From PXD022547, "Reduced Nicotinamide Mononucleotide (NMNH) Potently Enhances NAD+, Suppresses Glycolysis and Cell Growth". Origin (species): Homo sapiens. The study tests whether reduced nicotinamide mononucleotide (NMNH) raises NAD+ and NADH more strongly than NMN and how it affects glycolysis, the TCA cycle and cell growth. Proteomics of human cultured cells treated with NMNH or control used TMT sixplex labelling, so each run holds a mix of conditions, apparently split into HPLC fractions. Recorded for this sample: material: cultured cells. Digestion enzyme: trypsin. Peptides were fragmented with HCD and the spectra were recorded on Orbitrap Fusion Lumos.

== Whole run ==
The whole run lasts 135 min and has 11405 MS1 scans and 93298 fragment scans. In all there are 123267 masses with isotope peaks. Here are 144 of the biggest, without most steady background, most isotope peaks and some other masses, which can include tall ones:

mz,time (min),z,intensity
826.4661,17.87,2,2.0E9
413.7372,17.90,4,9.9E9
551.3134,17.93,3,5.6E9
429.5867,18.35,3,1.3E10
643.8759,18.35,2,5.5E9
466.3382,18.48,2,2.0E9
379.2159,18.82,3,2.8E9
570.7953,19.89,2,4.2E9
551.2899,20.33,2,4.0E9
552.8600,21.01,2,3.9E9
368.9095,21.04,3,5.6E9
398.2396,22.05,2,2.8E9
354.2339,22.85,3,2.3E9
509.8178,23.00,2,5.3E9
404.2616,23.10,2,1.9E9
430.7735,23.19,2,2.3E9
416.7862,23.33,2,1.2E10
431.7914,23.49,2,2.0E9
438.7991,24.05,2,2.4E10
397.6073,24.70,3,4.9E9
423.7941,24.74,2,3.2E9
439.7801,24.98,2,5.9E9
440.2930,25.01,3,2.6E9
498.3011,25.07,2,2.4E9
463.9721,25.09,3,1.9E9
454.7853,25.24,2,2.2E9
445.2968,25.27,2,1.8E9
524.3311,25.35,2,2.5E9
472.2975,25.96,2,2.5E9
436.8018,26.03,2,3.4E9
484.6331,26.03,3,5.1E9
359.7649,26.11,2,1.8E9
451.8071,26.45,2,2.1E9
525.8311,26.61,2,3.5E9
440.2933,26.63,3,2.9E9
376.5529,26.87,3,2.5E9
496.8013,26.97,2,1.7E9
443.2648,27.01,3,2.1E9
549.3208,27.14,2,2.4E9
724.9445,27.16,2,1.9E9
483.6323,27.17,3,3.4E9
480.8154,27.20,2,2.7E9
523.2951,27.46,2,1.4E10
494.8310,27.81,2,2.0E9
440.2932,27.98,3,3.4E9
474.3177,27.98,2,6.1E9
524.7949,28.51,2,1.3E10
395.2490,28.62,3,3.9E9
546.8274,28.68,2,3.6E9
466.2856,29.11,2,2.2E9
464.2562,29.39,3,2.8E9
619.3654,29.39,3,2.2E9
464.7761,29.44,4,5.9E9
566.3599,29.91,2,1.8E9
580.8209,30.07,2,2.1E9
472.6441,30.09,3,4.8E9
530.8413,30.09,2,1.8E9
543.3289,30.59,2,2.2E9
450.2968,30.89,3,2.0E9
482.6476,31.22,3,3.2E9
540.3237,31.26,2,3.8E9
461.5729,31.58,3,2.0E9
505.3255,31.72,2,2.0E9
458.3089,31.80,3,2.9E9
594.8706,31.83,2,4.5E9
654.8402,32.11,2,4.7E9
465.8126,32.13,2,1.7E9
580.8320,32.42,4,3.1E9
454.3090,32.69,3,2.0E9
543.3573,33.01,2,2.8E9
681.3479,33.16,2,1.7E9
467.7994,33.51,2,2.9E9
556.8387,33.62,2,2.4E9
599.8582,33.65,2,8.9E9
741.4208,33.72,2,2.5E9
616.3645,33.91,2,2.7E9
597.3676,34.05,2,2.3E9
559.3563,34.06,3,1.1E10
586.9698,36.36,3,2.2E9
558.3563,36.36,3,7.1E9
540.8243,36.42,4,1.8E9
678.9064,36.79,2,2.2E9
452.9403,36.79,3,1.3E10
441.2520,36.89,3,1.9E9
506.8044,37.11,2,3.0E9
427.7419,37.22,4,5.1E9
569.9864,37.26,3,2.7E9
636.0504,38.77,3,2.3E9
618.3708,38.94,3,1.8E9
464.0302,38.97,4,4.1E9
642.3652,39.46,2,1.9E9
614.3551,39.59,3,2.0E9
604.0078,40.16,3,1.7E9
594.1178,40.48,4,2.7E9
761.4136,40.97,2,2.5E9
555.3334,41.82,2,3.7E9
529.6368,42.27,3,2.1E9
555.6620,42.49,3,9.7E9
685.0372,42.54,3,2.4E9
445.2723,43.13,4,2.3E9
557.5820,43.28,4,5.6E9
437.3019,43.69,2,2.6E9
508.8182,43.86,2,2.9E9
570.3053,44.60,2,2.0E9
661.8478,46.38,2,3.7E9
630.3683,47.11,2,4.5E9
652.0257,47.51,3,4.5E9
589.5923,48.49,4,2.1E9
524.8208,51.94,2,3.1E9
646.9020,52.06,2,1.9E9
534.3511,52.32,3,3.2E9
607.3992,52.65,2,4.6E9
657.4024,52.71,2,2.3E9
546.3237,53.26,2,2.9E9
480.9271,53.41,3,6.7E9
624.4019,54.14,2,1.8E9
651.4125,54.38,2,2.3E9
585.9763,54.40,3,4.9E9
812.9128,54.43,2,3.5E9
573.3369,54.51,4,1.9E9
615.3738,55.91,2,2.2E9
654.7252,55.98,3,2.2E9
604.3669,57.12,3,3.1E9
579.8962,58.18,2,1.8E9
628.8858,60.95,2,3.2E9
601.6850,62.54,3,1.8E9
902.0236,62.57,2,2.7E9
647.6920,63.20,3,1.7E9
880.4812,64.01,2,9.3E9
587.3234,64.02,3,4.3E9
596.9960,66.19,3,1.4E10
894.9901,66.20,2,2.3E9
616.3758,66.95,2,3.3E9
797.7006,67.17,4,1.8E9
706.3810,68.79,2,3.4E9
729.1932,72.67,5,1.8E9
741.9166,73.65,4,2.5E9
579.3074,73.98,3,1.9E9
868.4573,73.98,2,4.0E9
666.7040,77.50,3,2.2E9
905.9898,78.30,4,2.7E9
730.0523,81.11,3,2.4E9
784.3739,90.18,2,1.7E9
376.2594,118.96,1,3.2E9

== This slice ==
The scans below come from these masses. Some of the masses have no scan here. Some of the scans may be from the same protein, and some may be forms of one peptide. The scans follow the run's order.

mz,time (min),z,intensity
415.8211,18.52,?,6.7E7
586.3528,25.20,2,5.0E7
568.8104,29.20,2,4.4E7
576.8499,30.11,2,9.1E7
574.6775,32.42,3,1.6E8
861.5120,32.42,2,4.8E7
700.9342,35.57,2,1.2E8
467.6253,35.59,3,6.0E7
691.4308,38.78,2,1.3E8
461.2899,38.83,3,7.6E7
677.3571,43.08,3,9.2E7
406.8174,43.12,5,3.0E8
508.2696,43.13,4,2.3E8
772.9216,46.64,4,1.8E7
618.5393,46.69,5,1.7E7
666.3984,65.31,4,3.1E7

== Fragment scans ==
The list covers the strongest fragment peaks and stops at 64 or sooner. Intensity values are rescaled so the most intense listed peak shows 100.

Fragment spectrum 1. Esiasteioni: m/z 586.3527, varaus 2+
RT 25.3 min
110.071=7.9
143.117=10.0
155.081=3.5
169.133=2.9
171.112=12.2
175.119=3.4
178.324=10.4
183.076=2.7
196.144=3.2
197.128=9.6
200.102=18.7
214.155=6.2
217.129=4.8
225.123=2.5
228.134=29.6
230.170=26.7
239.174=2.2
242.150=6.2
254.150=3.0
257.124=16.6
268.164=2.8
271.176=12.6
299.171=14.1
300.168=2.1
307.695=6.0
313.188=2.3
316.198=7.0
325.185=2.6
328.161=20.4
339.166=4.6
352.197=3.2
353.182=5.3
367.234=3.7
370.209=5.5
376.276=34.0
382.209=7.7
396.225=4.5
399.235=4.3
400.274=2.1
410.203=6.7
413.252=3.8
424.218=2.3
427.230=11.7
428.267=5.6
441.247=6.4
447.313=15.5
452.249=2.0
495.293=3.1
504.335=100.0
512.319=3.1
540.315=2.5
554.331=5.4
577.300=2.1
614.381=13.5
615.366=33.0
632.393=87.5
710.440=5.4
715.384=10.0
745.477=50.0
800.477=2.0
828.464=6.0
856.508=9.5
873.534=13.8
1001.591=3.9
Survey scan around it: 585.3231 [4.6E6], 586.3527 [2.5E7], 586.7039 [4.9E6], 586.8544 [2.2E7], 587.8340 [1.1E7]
Putative peptide: VAGAQIQGAK(tmt) (99%)
Protein: NAD(P) transhydrogenase, mitochondrial (NNT, Q13423)
Peaks accounted for: {"y3+": 504.335, "y4+": 632.393, "y5+": 745.477, "y1+": 376.276, "y4-NH3+": 615.366, "b3+": 228.134, "whole tag": 230.170, "internal AGAQ": 328.161, "internal AQ": 200.102, "internal GAQ": 257.124, "y2+": 447.313, "b4+": 299.171, "y6+": 873.534, "y4-H2O+": 614.381, "a4+": 271.176, "b2+": 171.112, "b5+": 427.230, "a2+": 143.117, "y6-NH3+": 856.508, "b5-NH3+": 410.203, "internal AQIQ": 441.247, "internal QI-CO": 214.155, "internal QI": 242.150, "internal QIQ": 370.209, "a5+": 399.235, "y8+": 1001.591, "a6+": 512.319, "b6+": 540.315, "internal AQI": 313.188}

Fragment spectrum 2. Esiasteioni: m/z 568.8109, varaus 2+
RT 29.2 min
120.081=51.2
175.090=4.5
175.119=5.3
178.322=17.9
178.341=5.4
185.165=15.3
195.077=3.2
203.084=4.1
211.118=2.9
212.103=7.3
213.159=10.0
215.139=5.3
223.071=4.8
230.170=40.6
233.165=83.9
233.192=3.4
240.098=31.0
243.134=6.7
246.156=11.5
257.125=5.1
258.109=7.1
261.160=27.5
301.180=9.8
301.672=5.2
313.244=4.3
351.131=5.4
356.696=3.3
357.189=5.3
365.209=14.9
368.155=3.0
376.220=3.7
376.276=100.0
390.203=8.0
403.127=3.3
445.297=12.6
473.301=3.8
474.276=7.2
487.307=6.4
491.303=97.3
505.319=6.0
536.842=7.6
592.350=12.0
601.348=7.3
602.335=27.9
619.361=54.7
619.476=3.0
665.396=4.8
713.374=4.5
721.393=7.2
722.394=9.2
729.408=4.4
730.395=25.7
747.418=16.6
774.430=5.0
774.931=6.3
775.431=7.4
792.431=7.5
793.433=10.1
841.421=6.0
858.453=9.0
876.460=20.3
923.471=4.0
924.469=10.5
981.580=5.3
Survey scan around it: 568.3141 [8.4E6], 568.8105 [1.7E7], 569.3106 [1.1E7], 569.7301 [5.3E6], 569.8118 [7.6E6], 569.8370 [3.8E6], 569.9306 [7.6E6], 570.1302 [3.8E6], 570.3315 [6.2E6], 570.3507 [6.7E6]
Putative peptide: EIFQNEK(tmt) (98%)
Protein: NAD(P) transhydrogenase, mitochondrial (NNT, Q13423)
Peaks accounted for: {"y1+": 376.276, "y3+": 619.361, "immonium F": 120.081, "whole tag": 230.170, "y3-NH3+": 602.335, "y4-NH3+": 730.395, "y4+": 747.418, "y4-H2O++": 365.209, "b3+": 390.203, "y3-H2O+": 601.348, "b2+": 243.134, "y2-H2O+": 487.307, "y2+": 505.319, "a2+": 215.139, "y4-H2O+": 729.408}

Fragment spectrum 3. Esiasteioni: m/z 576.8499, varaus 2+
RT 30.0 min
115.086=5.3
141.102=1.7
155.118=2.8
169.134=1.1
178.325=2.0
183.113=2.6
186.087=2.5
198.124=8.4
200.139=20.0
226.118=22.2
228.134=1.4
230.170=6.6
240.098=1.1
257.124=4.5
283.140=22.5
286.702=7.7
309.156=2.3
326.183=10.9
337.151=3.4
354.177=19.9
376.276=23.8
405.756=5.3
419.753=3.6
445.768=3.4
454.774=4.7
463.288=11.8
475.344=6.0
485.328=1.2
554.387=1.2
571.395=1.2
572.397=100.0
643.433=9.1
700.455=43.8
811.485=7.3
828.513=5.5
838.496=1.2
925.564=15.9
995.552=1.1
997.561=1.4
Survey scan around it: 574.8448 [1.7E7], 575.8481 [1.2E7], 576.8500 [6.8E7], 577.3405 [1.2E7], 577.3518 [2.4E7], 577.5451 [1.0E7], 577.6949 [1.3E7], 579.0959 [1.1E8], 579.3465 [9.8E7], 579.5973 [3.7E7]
Putative peptide: NIPQGAPVK(tmt) (99%)
Protein: NAD(P) transhydrogenase, mitochondrial (NNT, Q13423)
Peaks accounted for: {"y3+": 572.397, "y5+": 700.455, "y1+": 376.276, "internal PQG": 283.140, "internal PQ": 226.118, "a2+": 200.139, "internal PQGA": 354.177, "y7+": 925.564, "y7++": 463.288, "y4+": 643.433, "internal PQ-CO": 198.124, "y6-NH3+": 811.485, "whole tag": 230.170, "y2+": 475.344, "y6+": 828.513, "y7-NH3++": 454.774, "internal QGA": 257.124, "internal QG": 186.087, "b2+": 228.134, "y3-H2O+": 554.387}

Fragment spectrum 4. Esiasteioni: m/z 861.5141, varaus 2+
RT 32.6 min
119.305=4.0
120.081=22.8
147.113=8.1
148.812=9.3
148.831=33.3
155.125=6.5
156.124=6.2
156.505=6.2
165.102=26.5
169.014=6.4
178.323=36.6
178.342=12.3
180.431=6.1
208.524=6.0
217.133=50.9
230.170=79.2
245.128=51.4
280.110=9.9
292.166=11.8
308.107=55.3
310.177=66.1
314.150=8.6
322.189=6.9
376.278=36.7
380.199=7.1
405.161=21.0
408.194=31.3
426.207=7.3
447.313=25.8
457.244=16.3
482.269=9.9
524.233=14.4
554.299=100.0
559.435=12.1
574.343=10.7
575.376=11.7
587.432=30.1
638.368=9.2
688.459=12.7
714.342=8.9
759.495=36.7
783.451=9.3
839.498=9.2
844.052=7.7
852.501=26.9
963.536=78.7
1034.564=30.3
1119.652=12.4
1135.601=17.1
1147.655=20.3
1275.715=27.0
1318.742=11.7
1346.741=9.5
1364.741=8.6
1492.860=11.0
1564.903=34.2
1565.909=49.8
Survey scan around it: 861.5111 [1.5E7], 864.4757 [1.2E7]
Putative peptide: (tmt)-K(tmt)TC(cam)DALQAK(tmt) (99%)
Protein: NAD(P) transhydrogenase, mitochondrial (NNT, Q13423)
Peaks accounted for: {"whole tag": 230.170, "b4+": 963.536, "y1+": 376.278, "y5+": 759.495, "b5+": 1034.564, "b1+": 587.432, "b7+": 1275.715, "p-H2O++": 852.501, "y2+": 447.313, "b6+": 1147.655, "y8+": 1135.601, "y4+": 688.459, "a1+": 559.435, "y3+": 575.376, "b4++": 482.269, "b8+": 1346.741, "b7++": 638.368}

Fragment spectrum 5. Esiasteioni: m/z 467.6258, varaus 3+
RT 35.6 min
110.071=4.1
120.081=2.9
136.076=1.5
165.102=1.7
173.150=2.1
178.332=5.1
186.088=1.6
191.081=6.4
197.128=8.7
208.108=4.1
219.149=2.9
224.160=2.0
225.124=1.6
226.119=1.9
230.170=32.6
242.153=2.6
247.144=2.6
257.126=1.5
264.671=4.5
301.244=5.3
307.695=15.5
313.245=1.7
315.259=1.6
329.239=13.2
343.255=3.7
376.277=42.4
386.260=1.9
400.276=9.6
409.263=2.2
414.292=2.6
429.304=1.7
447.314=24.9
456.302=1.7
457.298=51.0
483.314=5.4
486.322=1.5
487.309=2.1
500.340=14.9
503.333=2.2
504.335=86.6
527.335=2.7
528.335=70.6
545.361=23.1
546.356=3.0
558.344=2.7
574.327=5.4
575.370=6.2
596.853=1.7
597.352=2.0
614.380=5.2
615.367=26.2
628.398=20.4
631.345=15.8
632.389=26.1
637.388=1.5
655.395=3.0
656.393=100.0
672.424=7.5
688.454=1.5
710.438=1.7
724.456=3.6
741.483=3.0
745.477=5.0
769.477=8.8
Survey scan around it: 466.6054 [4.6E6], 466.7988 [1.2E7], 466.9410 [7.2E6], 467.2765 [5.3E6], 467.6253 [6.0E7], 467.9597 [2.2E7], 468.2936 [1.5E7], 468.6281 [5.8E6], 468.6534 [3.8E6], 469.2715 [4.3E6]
Against scan 1, this peptide measures about 229.16 Da heavier. The peaks in common include that scan's y1+, y2+, y3+, y4+ and y5+. Shifted by that mass: scan 1's b2+ to 400.276, b3+ to 457.298, b4+ to 528.335, b5+ to 656.393, b6+ to 769.477.
Putative peptide: (tmt)-VAGAQIQGAK(tmt) (99%)
Protein: NAD(P) transhydrogenase, mitochondrial (NNT, Q13423)
Peaks accounted for: {"b5+": 656.393, "y3+": 504.335, "b4+": 528.335, "b3+": 457.298, "y1+": 376.277, "whole tag": 230.170, "y4-NH3+": 615.367, "y4+": 632.389, "y2+": 447.314, "a5+": 628.398, "a4+": 500.340, "b1+": 329.239, "b2+": 400.276, "b6+": 769.477, "a1+": 301.244, "y4-H2O+": 614.380, "y5+": 745.477, "a6+": 741.483, "y3-NH3+": 487.309, "y2++": 224.160, "a3+": 429.304, "internal QG": 186.088, "y3-H2O+": 486.322, "internal GAQ": 257.126}
Probable second peptide in the scan: (tmt)-IAC(cam)GPPQAK(tmt), 3+, precursor 467.28. Ions: b2+ 414.292, b3+ 574.327, y3+ 575.370, b4+ 631.345, y4+ 672.424

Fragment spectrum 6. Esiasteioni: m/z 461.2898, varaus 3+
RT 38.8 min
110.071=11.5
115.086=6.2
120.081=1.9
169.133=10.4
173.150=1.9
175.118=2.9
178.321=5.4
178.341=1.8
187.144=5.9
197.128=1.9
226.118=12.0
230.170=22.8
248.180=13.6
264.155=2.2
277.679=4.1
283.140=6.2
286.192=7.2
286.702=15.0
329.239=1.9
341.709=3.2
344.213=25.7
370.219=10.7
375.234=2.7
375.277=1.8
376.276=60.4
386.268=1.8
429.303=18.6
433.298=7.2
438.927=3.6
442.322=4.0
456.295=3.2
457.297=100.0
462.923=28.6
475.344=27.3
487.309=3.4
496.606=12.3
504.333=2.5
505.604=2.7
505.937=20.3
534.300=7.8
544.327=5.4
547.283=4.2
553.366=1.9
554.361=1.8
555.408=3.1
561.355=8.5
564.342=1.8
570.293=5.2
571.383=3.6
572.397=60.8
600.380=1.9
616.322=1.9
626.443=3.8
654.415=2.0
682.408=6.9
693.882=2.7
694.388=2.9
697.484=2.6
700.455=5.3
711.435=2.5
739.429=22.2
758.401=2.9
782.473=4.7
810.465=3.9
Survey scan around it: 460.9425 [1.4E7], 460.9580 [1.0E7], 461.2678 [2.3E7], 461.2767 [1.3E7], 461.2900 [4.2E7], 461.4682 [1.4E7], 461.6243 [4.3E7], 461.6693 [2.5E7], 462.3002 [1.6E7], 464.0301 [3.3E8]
Compared with scan 3, the neutral mass is about 229.16 Da heavier. Shared peaks include scan 3's y1+, y2+, y3+ and y5+. Shifted by that mass: scan 3's b2+ to 457.297.
Putative peptide: (tmt)-NIPQGAPVK(tmt) (99%)
Protein: NAD(P) transhydrogenase, mitochondrial (NNT, Q13423)
Peaks accounted for: {"b2+": 457.297, "y3+": 572.397, "y1+": 376.276, "y2+": 475.344, "b1+": 344.213, "whole tag": 230.170, "b5+": 739.429, "a2+": 429.303, "y3++": 286.702, "internal PQ": 226.118, "internal PV-CO": 169.133, "b4+": 682.408, "internal PQG": 283.140, "y5+": 700.455, "a6+": 782.473, "b6+": 810.465, "a5+": 711.435, "a4+": 654.415, "internal PV": 197.128}

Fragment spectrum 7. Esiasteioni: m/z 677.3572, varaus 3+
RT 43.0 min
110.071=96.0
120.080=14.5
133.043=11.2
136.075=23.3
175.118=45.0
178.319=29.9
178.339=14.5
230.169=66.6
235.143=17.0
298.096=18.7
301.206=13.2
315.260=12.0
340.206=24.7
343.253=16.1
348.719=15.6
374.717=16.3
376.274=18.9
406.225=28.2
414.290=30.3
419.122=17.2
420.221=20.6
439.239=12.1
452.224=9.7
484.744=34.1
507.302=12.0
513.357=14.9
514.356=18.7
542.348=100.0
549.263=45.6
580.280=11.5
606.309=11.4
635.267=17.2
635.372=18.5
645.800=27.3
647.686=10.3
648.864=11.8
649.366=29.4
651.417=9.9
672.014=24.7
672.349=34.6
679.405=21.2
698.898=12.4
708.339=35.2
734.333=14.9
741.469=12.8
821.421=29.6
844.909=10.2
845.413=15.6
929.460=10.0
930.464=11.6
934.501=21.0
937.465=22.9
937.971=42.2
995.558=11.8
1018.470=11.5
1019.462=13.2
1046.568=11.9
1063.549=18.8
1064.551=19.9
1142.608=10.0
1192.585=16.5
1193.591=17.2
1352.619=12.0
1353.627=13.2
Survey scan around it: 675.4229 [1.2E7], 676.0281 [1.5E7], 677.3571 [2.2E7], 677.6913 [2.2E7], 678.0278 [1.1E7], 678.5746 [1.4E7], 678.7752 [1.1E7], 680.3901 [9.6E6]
Putative peptide: (tmt)-IVALDRDFHVHC(cam)YR (98%)
Protein: Lipoma-preferred partner (LPP, Q93052)
Peaks accounted for: {"immonium H": 110.071, "whole tag": 230.169, "y1+": 175.118, "immonium Y": 136.075, "y4+": 635.267, "b1+": 343.253, "b3+": 513.357, "y5+": 734.333, "immonium F": 120.080, "b5+": 741.469, "a1+": 315.260, "b9++": 648.864, "b7-NH3+": 995.558, "y7+": 1018.470, "immonium C(cam)": 133.043}

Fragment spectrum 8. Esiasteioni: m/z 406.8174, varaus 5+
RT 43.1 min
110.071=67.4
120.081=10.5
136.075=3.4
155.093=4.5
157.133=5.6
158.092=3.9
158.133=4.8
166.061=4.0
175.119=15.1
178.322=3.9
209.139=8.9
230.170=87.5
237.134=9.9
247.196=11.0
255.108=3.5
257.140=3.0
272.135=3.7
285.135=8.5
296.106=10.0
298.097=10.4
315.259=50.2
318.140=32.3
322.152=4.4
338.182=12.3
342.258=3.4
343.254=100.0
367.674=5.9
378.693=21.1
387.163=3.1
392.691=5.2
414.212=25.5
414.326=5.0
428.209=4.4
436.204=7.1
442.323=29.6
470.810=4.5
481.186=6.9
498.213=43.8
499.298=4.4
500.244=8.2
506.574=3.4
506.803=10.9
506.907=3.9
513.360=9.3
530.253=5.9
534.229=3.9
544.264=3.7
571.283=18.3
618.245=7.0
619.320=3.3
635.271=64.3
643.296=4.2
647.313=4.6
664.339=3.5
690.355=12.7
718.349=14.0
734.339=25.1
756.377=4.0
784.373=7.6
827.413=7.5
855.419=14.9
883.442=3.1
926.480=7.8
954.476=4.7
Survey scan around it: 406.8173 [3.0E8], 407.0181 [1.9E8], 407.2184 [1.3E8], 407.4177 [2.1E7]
The same neutral mass as scan 7, in a different charge state and at about the same time. Shared peaks include scan 7's b1+, b3+, y1+, y4+ and y5+.
Putative peptide: (tmt)-IVALDRDFHVHC(cam)YR (99%)
Protein: Lipoma-preferred partner (LPP, Q93052)
Peaks accounted for: {"b1+": 343.254, "whole tag": 230.170, "immonium H": 110.071, "y4+": 635.271, "a1+": 315.259, "y3+": 498.213, "y4++": 318.140, "b2+": 442.323, "y5+": 734.339, "y1+": 175.119, "y2+": 338.182, "b7++": 506.803, "immonium F": 120.081, "internal HC(cam)": 298.097, "internal HV": 237.134, "b3+": 513.360, "internal HV-CO": 209.139, "internal FH": 285.135, "internal LDRD": 500.244, "y6++": 436.204, "y4-NH3+": 618.245, "y3-NH3+": 481.186, "y12+++": 530.253, "y5++": 367.674, "a2+": 414.326, "y1-NH3+": 158.092, "y11+++ isotope": 506.907, "internal DRDF": 534.229, "internal DR": 272.135, "y11+++": 506.574, "immonium Y": 136.075, "b13+++": 619.320, "internal DRD": 387.163, "internal FH-CO": 257.140}

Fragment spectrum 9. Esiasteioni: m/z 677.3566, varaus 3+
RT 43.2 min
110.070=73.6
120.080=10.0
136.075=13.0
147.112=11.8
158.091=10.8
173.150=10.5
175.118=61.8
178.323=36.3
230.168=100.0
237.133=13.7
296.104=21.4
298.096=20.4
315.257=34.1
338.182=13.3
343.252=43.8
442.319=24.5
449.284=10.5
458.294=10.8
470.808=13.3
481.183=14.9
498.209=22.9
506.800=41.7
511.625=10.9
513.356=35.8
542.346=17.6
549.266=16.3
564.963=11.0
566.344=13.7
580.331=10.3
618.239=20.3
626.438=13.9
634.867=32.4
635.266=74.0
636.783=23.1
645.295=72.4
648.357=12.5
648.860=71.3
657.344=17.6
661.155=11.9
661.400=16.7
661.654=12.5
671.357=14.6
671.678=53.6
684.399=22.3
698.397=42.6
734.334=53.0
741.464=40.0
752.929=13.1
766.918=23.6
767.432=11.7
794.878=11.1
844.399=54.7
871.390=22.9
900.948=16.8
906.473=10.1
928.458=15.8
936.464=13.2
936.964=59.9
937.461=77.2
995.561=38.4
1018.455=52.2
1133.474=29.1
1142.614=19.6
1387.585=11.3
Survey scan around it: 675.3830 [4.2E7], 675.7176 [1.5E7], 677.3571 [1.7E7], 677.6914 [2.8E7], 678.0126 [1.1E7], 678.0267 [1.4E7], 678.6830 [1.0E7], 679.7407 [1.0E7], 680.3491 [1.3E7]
Same precursor as scan 7 and at about the same time. Recurring here: that scan's b1+, b3+, b5+, b9++, y1+, y4+, y5+ and y7+.
Putative peptide: (tmt)-IVALDRDFHVHC(cam)YR (99%)
Protein: Lipoma-preferred partner (LPP, Q93052)
Peaks accounted for: {"whole tag": 230.168, "y4+": 635.266, "immonium H": 110.070, "y9++": 645.295, "b9++": 648.860, "y1+": 175.118, "y13++": 844.399, "p-NH3+++": 671.678, "y5+": 734.334, "y7+": 1018.455, "b1+": 343.252, "b10++": 698.397, "b7++": 506.800, "b5+": 741.464, "b7-NH3+": 995.561, "b3+": 513.356, "a1+": 315.257, "y8+": 1133.474, "b2+": 442.319, "b11++": 766.918, "y9-NH3++": 636.783, "y3+": 498.209, "y6+": 871.390, "internal HC(cam)": 298.096, "y4-NH3+": 618.239, "y3-NH3+": 481.183, "b4+": 626.438, "internal HV": 237.133, "y2+": 338.182, "immonium Y": 136.075, "y10-NH3+": 1387.585, "y1-NH3+": 158.091, "b6++": 449.284, "b8++": 580.331, "immonium F": 120.080}

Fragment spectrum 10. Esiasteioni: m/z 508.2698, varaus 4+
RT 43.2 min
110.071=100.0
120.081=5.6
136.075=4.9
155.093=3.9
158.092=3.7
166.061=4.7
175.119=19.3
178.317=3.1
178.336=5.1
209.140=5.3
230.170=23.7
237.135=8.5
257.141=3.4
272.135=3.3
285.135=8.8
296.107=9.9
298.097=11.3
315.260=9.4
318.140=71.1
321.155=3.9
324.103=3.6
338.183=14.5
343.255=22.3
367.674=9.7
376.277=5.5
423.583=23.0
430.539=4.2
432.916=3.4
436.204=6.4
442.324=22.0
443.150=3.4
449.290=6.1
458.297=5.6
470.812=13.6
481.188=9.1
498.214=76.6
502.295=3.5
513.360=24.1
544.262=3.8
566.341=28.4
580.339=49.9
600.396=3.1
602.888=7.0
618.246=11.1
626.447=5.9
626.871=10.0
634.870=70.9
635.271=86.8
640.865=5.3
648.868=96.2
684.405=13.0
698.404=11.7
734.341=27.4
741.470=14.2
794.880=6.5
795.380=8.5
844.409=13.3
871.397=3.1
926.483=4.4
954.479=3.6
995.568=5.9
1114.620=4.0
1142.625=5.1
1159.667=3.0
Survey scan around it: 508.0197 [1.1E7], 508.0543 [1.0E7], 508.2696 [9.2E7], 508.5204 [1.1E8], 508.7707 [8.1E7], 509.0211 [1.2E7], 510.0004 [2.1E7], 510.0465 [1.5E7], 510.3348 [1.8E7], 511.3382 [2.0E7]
Same neutral mass as scan 7, at another charge and at about the same time. The peaks in common include that scan's b1+, b3+, b5+, b9++, y1+, y4+ and y5+.
Putative peptide: (tmt)-IVALDRDFHVHC(cam)YR (99%)
Protein: Lipoma-preferred partner (LPP, Q93052)
Peaks accounted for: {"immonium H": 110.071, "b9++": 648.868, "y4+": 635.271, "y3+": 498.214, "y4++": 318.140, "b8++": 580.339, "y5+": 734.341, "b3+": 513.360, "whole tag": 230.170, "b1+": 343.255, "b2+": 442.324, "y1+": 175.119, "y2+": 338.183, "b5+": 741.470, "y13++": 844.409, "b10++": 698.404, "internal HC(cam)": 298.097, "y4-NH3+": 618.246, "internal C(cam)Y-CO": 296.107, "y5++": 367.674, "a1+": 315.260, "y3-NH3+": 481.188, "internal FH": 285.135, "y12++ isotope": 795.380, "internal HV": 237.135, "y12++": 794.880, "y6++": 436.204, "b6++": 449.290, "b4+": 626.447, "b7-NH3+": 995.568, "immonium F": 120.081, "internal HV-CO": 209.140, "immonium Y": 136.075, "y9+++": 430.539, "y2-NH3+": 321.155, "y1-NH3+": 158.092, "internal C(cam)Y": 324.103, "b9+++": 432.916, "internal FH-CO": 257.141, "internal DR": 272.135, "y6+": 871.397, "b8+": 1159.667}

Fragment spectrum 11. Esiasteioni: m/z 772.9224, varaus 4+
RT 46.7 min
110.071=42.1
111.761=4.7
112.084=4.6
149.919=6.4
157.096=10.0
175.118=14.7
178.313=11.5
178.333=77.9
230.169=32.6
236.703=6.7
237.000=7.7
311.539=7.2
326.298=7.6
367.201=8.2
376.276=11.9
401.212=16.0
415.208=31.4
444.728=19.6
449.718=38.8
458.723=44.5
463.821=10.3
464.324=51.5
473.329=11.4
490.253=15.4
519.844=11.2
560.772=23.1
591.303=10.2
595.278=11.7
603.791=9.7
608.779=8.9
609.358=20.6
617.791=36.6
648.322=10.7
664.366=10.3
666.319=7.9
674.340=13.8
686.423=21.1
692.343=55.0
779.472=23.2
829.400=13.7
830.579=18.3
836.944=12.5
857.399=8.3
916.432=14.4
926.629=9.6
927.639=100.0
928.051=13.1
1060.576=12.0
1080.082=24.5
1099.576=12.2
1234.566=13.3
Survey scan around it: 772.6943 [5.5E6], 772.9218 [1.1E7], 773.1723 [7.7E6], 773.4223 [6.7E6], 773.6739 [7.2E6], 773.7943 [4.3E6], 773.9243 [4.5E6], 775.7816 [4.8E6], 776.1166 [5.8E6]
Putative peptide: (tmt)-METTHSFGNPSISVSTQQPPK(tmt)K(tmt) (99%)
Protein: Lipoma-preferred partner (LPP, Q93052)
Peaks accounted for: {"y4+": 927.639, "b4+": 692.343, "y4++": 464.324, "b6++": 458.723, "immonium H": 110.071, "b6-H2O++": 449.718, "b9++": 617.791, "whole tag": 230.169, "b5++": 415.208, "y10++": 779.472, "b8++": 560.772, "y8++": 686.423, "y3+": 830.579, "b2+": 490.253, "b6+": 916.432, "b4-H2O+": 674.340, "b5+": 829.400, "b9+": 1234.566, "y13++": 928.051, "y1+": 376.276, "y5-NH3++": 519.844, "b3+": 591.303, "b9-H2O++": 608.779, "b10++": 666.319}

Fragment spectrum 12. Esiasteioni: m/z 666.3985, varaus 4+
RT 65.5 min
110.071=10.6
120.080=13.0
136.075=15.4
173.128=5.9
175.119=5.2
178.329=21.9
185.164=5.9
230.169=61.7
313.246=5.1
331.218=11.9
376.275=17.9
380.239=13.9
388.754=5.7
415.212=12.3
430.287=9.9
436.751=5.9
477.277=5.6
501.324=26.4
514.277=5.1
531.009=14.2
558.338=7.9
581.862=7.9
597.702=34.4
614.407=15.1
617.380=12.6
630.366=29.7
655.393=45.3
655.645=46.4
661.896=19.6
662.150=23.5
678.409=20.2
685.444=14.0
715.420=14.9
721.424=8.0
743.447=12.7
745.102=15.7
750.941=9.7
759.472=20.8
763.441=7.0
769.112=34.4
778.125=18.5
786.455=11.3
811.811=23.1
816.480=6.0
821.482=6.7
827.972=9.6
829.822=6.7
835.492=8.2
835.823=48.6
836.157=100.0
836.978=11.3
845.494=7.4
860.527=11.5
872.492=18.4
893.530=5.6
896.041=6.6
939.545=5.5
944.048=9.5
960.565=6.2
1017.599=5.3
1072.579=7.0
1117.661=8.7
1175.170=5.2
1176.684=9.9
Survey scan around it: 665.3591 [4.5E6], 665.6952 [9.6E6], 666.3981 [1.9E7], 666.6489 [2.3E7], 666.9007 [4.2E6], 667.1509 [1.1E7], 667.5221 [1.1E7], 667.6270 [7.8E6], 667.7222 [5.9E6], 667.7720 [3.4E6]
Putative peptide: (tmt)-TVAELEAEK(tmt)AATITPFRK(tmt) (99%)
Protein: NAD(P) transhydrogenase, mitochondrial (NNT, Q13423)
Peaks accounted for: {"whole tag": 230.169, "y12+++": 597.702, "b4+": 630.366, "b3+": 501.324, "p-NH3++++": 662.150, "y4-NH3+": 759.472, "y14+++": 678.409, "p-H2O++++": 661.896, "y17+++": 778.125, "b6+": 872.492, "y1+": 376.275, "y16+++": 745.102, "b9++": 715.420, "y10+++": 531.009, "y4-NH3++": 380.239, "immonium F": 120.080, "b5+": 743.447, "y9++": 617.380, "b1+": 331.218, "y11++": 860.527, "b11++": 786.455, "b12++": 836.978, "b2+": 430.287, "b10++": 750.941, "b12-H2O++": 827.972, "b14++": 944.048, "y15+++": 721.424, "y8++": 581.862, "b8+": 1072.579, "y12++": 896.041, "y13++": 960.565, "y4++": 388.754, "b13++": 893.530}

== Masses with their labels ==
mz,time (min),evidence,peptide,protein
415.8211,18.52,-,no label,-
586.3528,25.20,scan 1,VAGAQIQGAK(tmt),NNT
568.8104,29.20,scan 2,EIFQNEK(tmt),NNT
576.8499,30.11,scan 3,NIPQGAPVK(tmt),NNT
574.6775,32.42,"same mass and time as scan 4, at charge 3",(tmt)-K(tmt)TC(cam)DALQAK(tmt),NNT
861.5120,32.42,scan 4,(tmt)-K(tmt)TC(cam)DALQAK(tmt),NNT
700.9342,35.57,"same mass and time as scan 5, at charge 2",(tmt)-VAGAQIQGAK(tmt),NNT
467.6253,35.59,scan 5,(tmt)-VAGAQIQGAK(tmt),NNT
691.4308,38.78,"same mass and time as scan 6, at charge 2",(tmt)-NIPQGAPVK(tmt),NNT
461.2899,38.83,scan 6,(tmt)-NIPQGAPVK(tmt),NNT
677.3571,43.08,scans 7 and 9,(tmt)-IVALDRDFHVHC(cam)YR,LPP
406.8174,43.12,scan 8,(tmt)-IVALDRDFHVHC(cam)YR,LPP
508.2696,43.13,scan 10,(tmt)-IVALDRDFHVHC(cam)YR,LPP
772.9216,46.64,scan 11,(tmt)-METTHSFGNPSISVSTQQPPK(tmt)K(tmt),LPP
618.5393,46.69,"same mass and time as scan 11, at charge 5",(tmt)-METTHSFGNPSISVSTQQPPK(tmt)K(tmt),LPP
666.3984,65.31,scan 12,(tmt)-TVAELEAEK(tmt)AATITPFRK(tmt),NNT

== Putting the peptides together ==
- Scans 1, 2, 3, 4, 5, 6 and 12: 5 peptides of NAD(P) transhydrogenase, mitochondrial (NNT, Q13423). These scans cover residues 64-70, 108-117, 443-451, 454-471 and 1071-1079 of its 1086 residues.
- Scans 7, 8, 9, 10 and 11: 2 peptides of Lipoma-preferred partner (LPP, Q93052). These scans cover residues 23-44 and 555-568 of its 612 residues.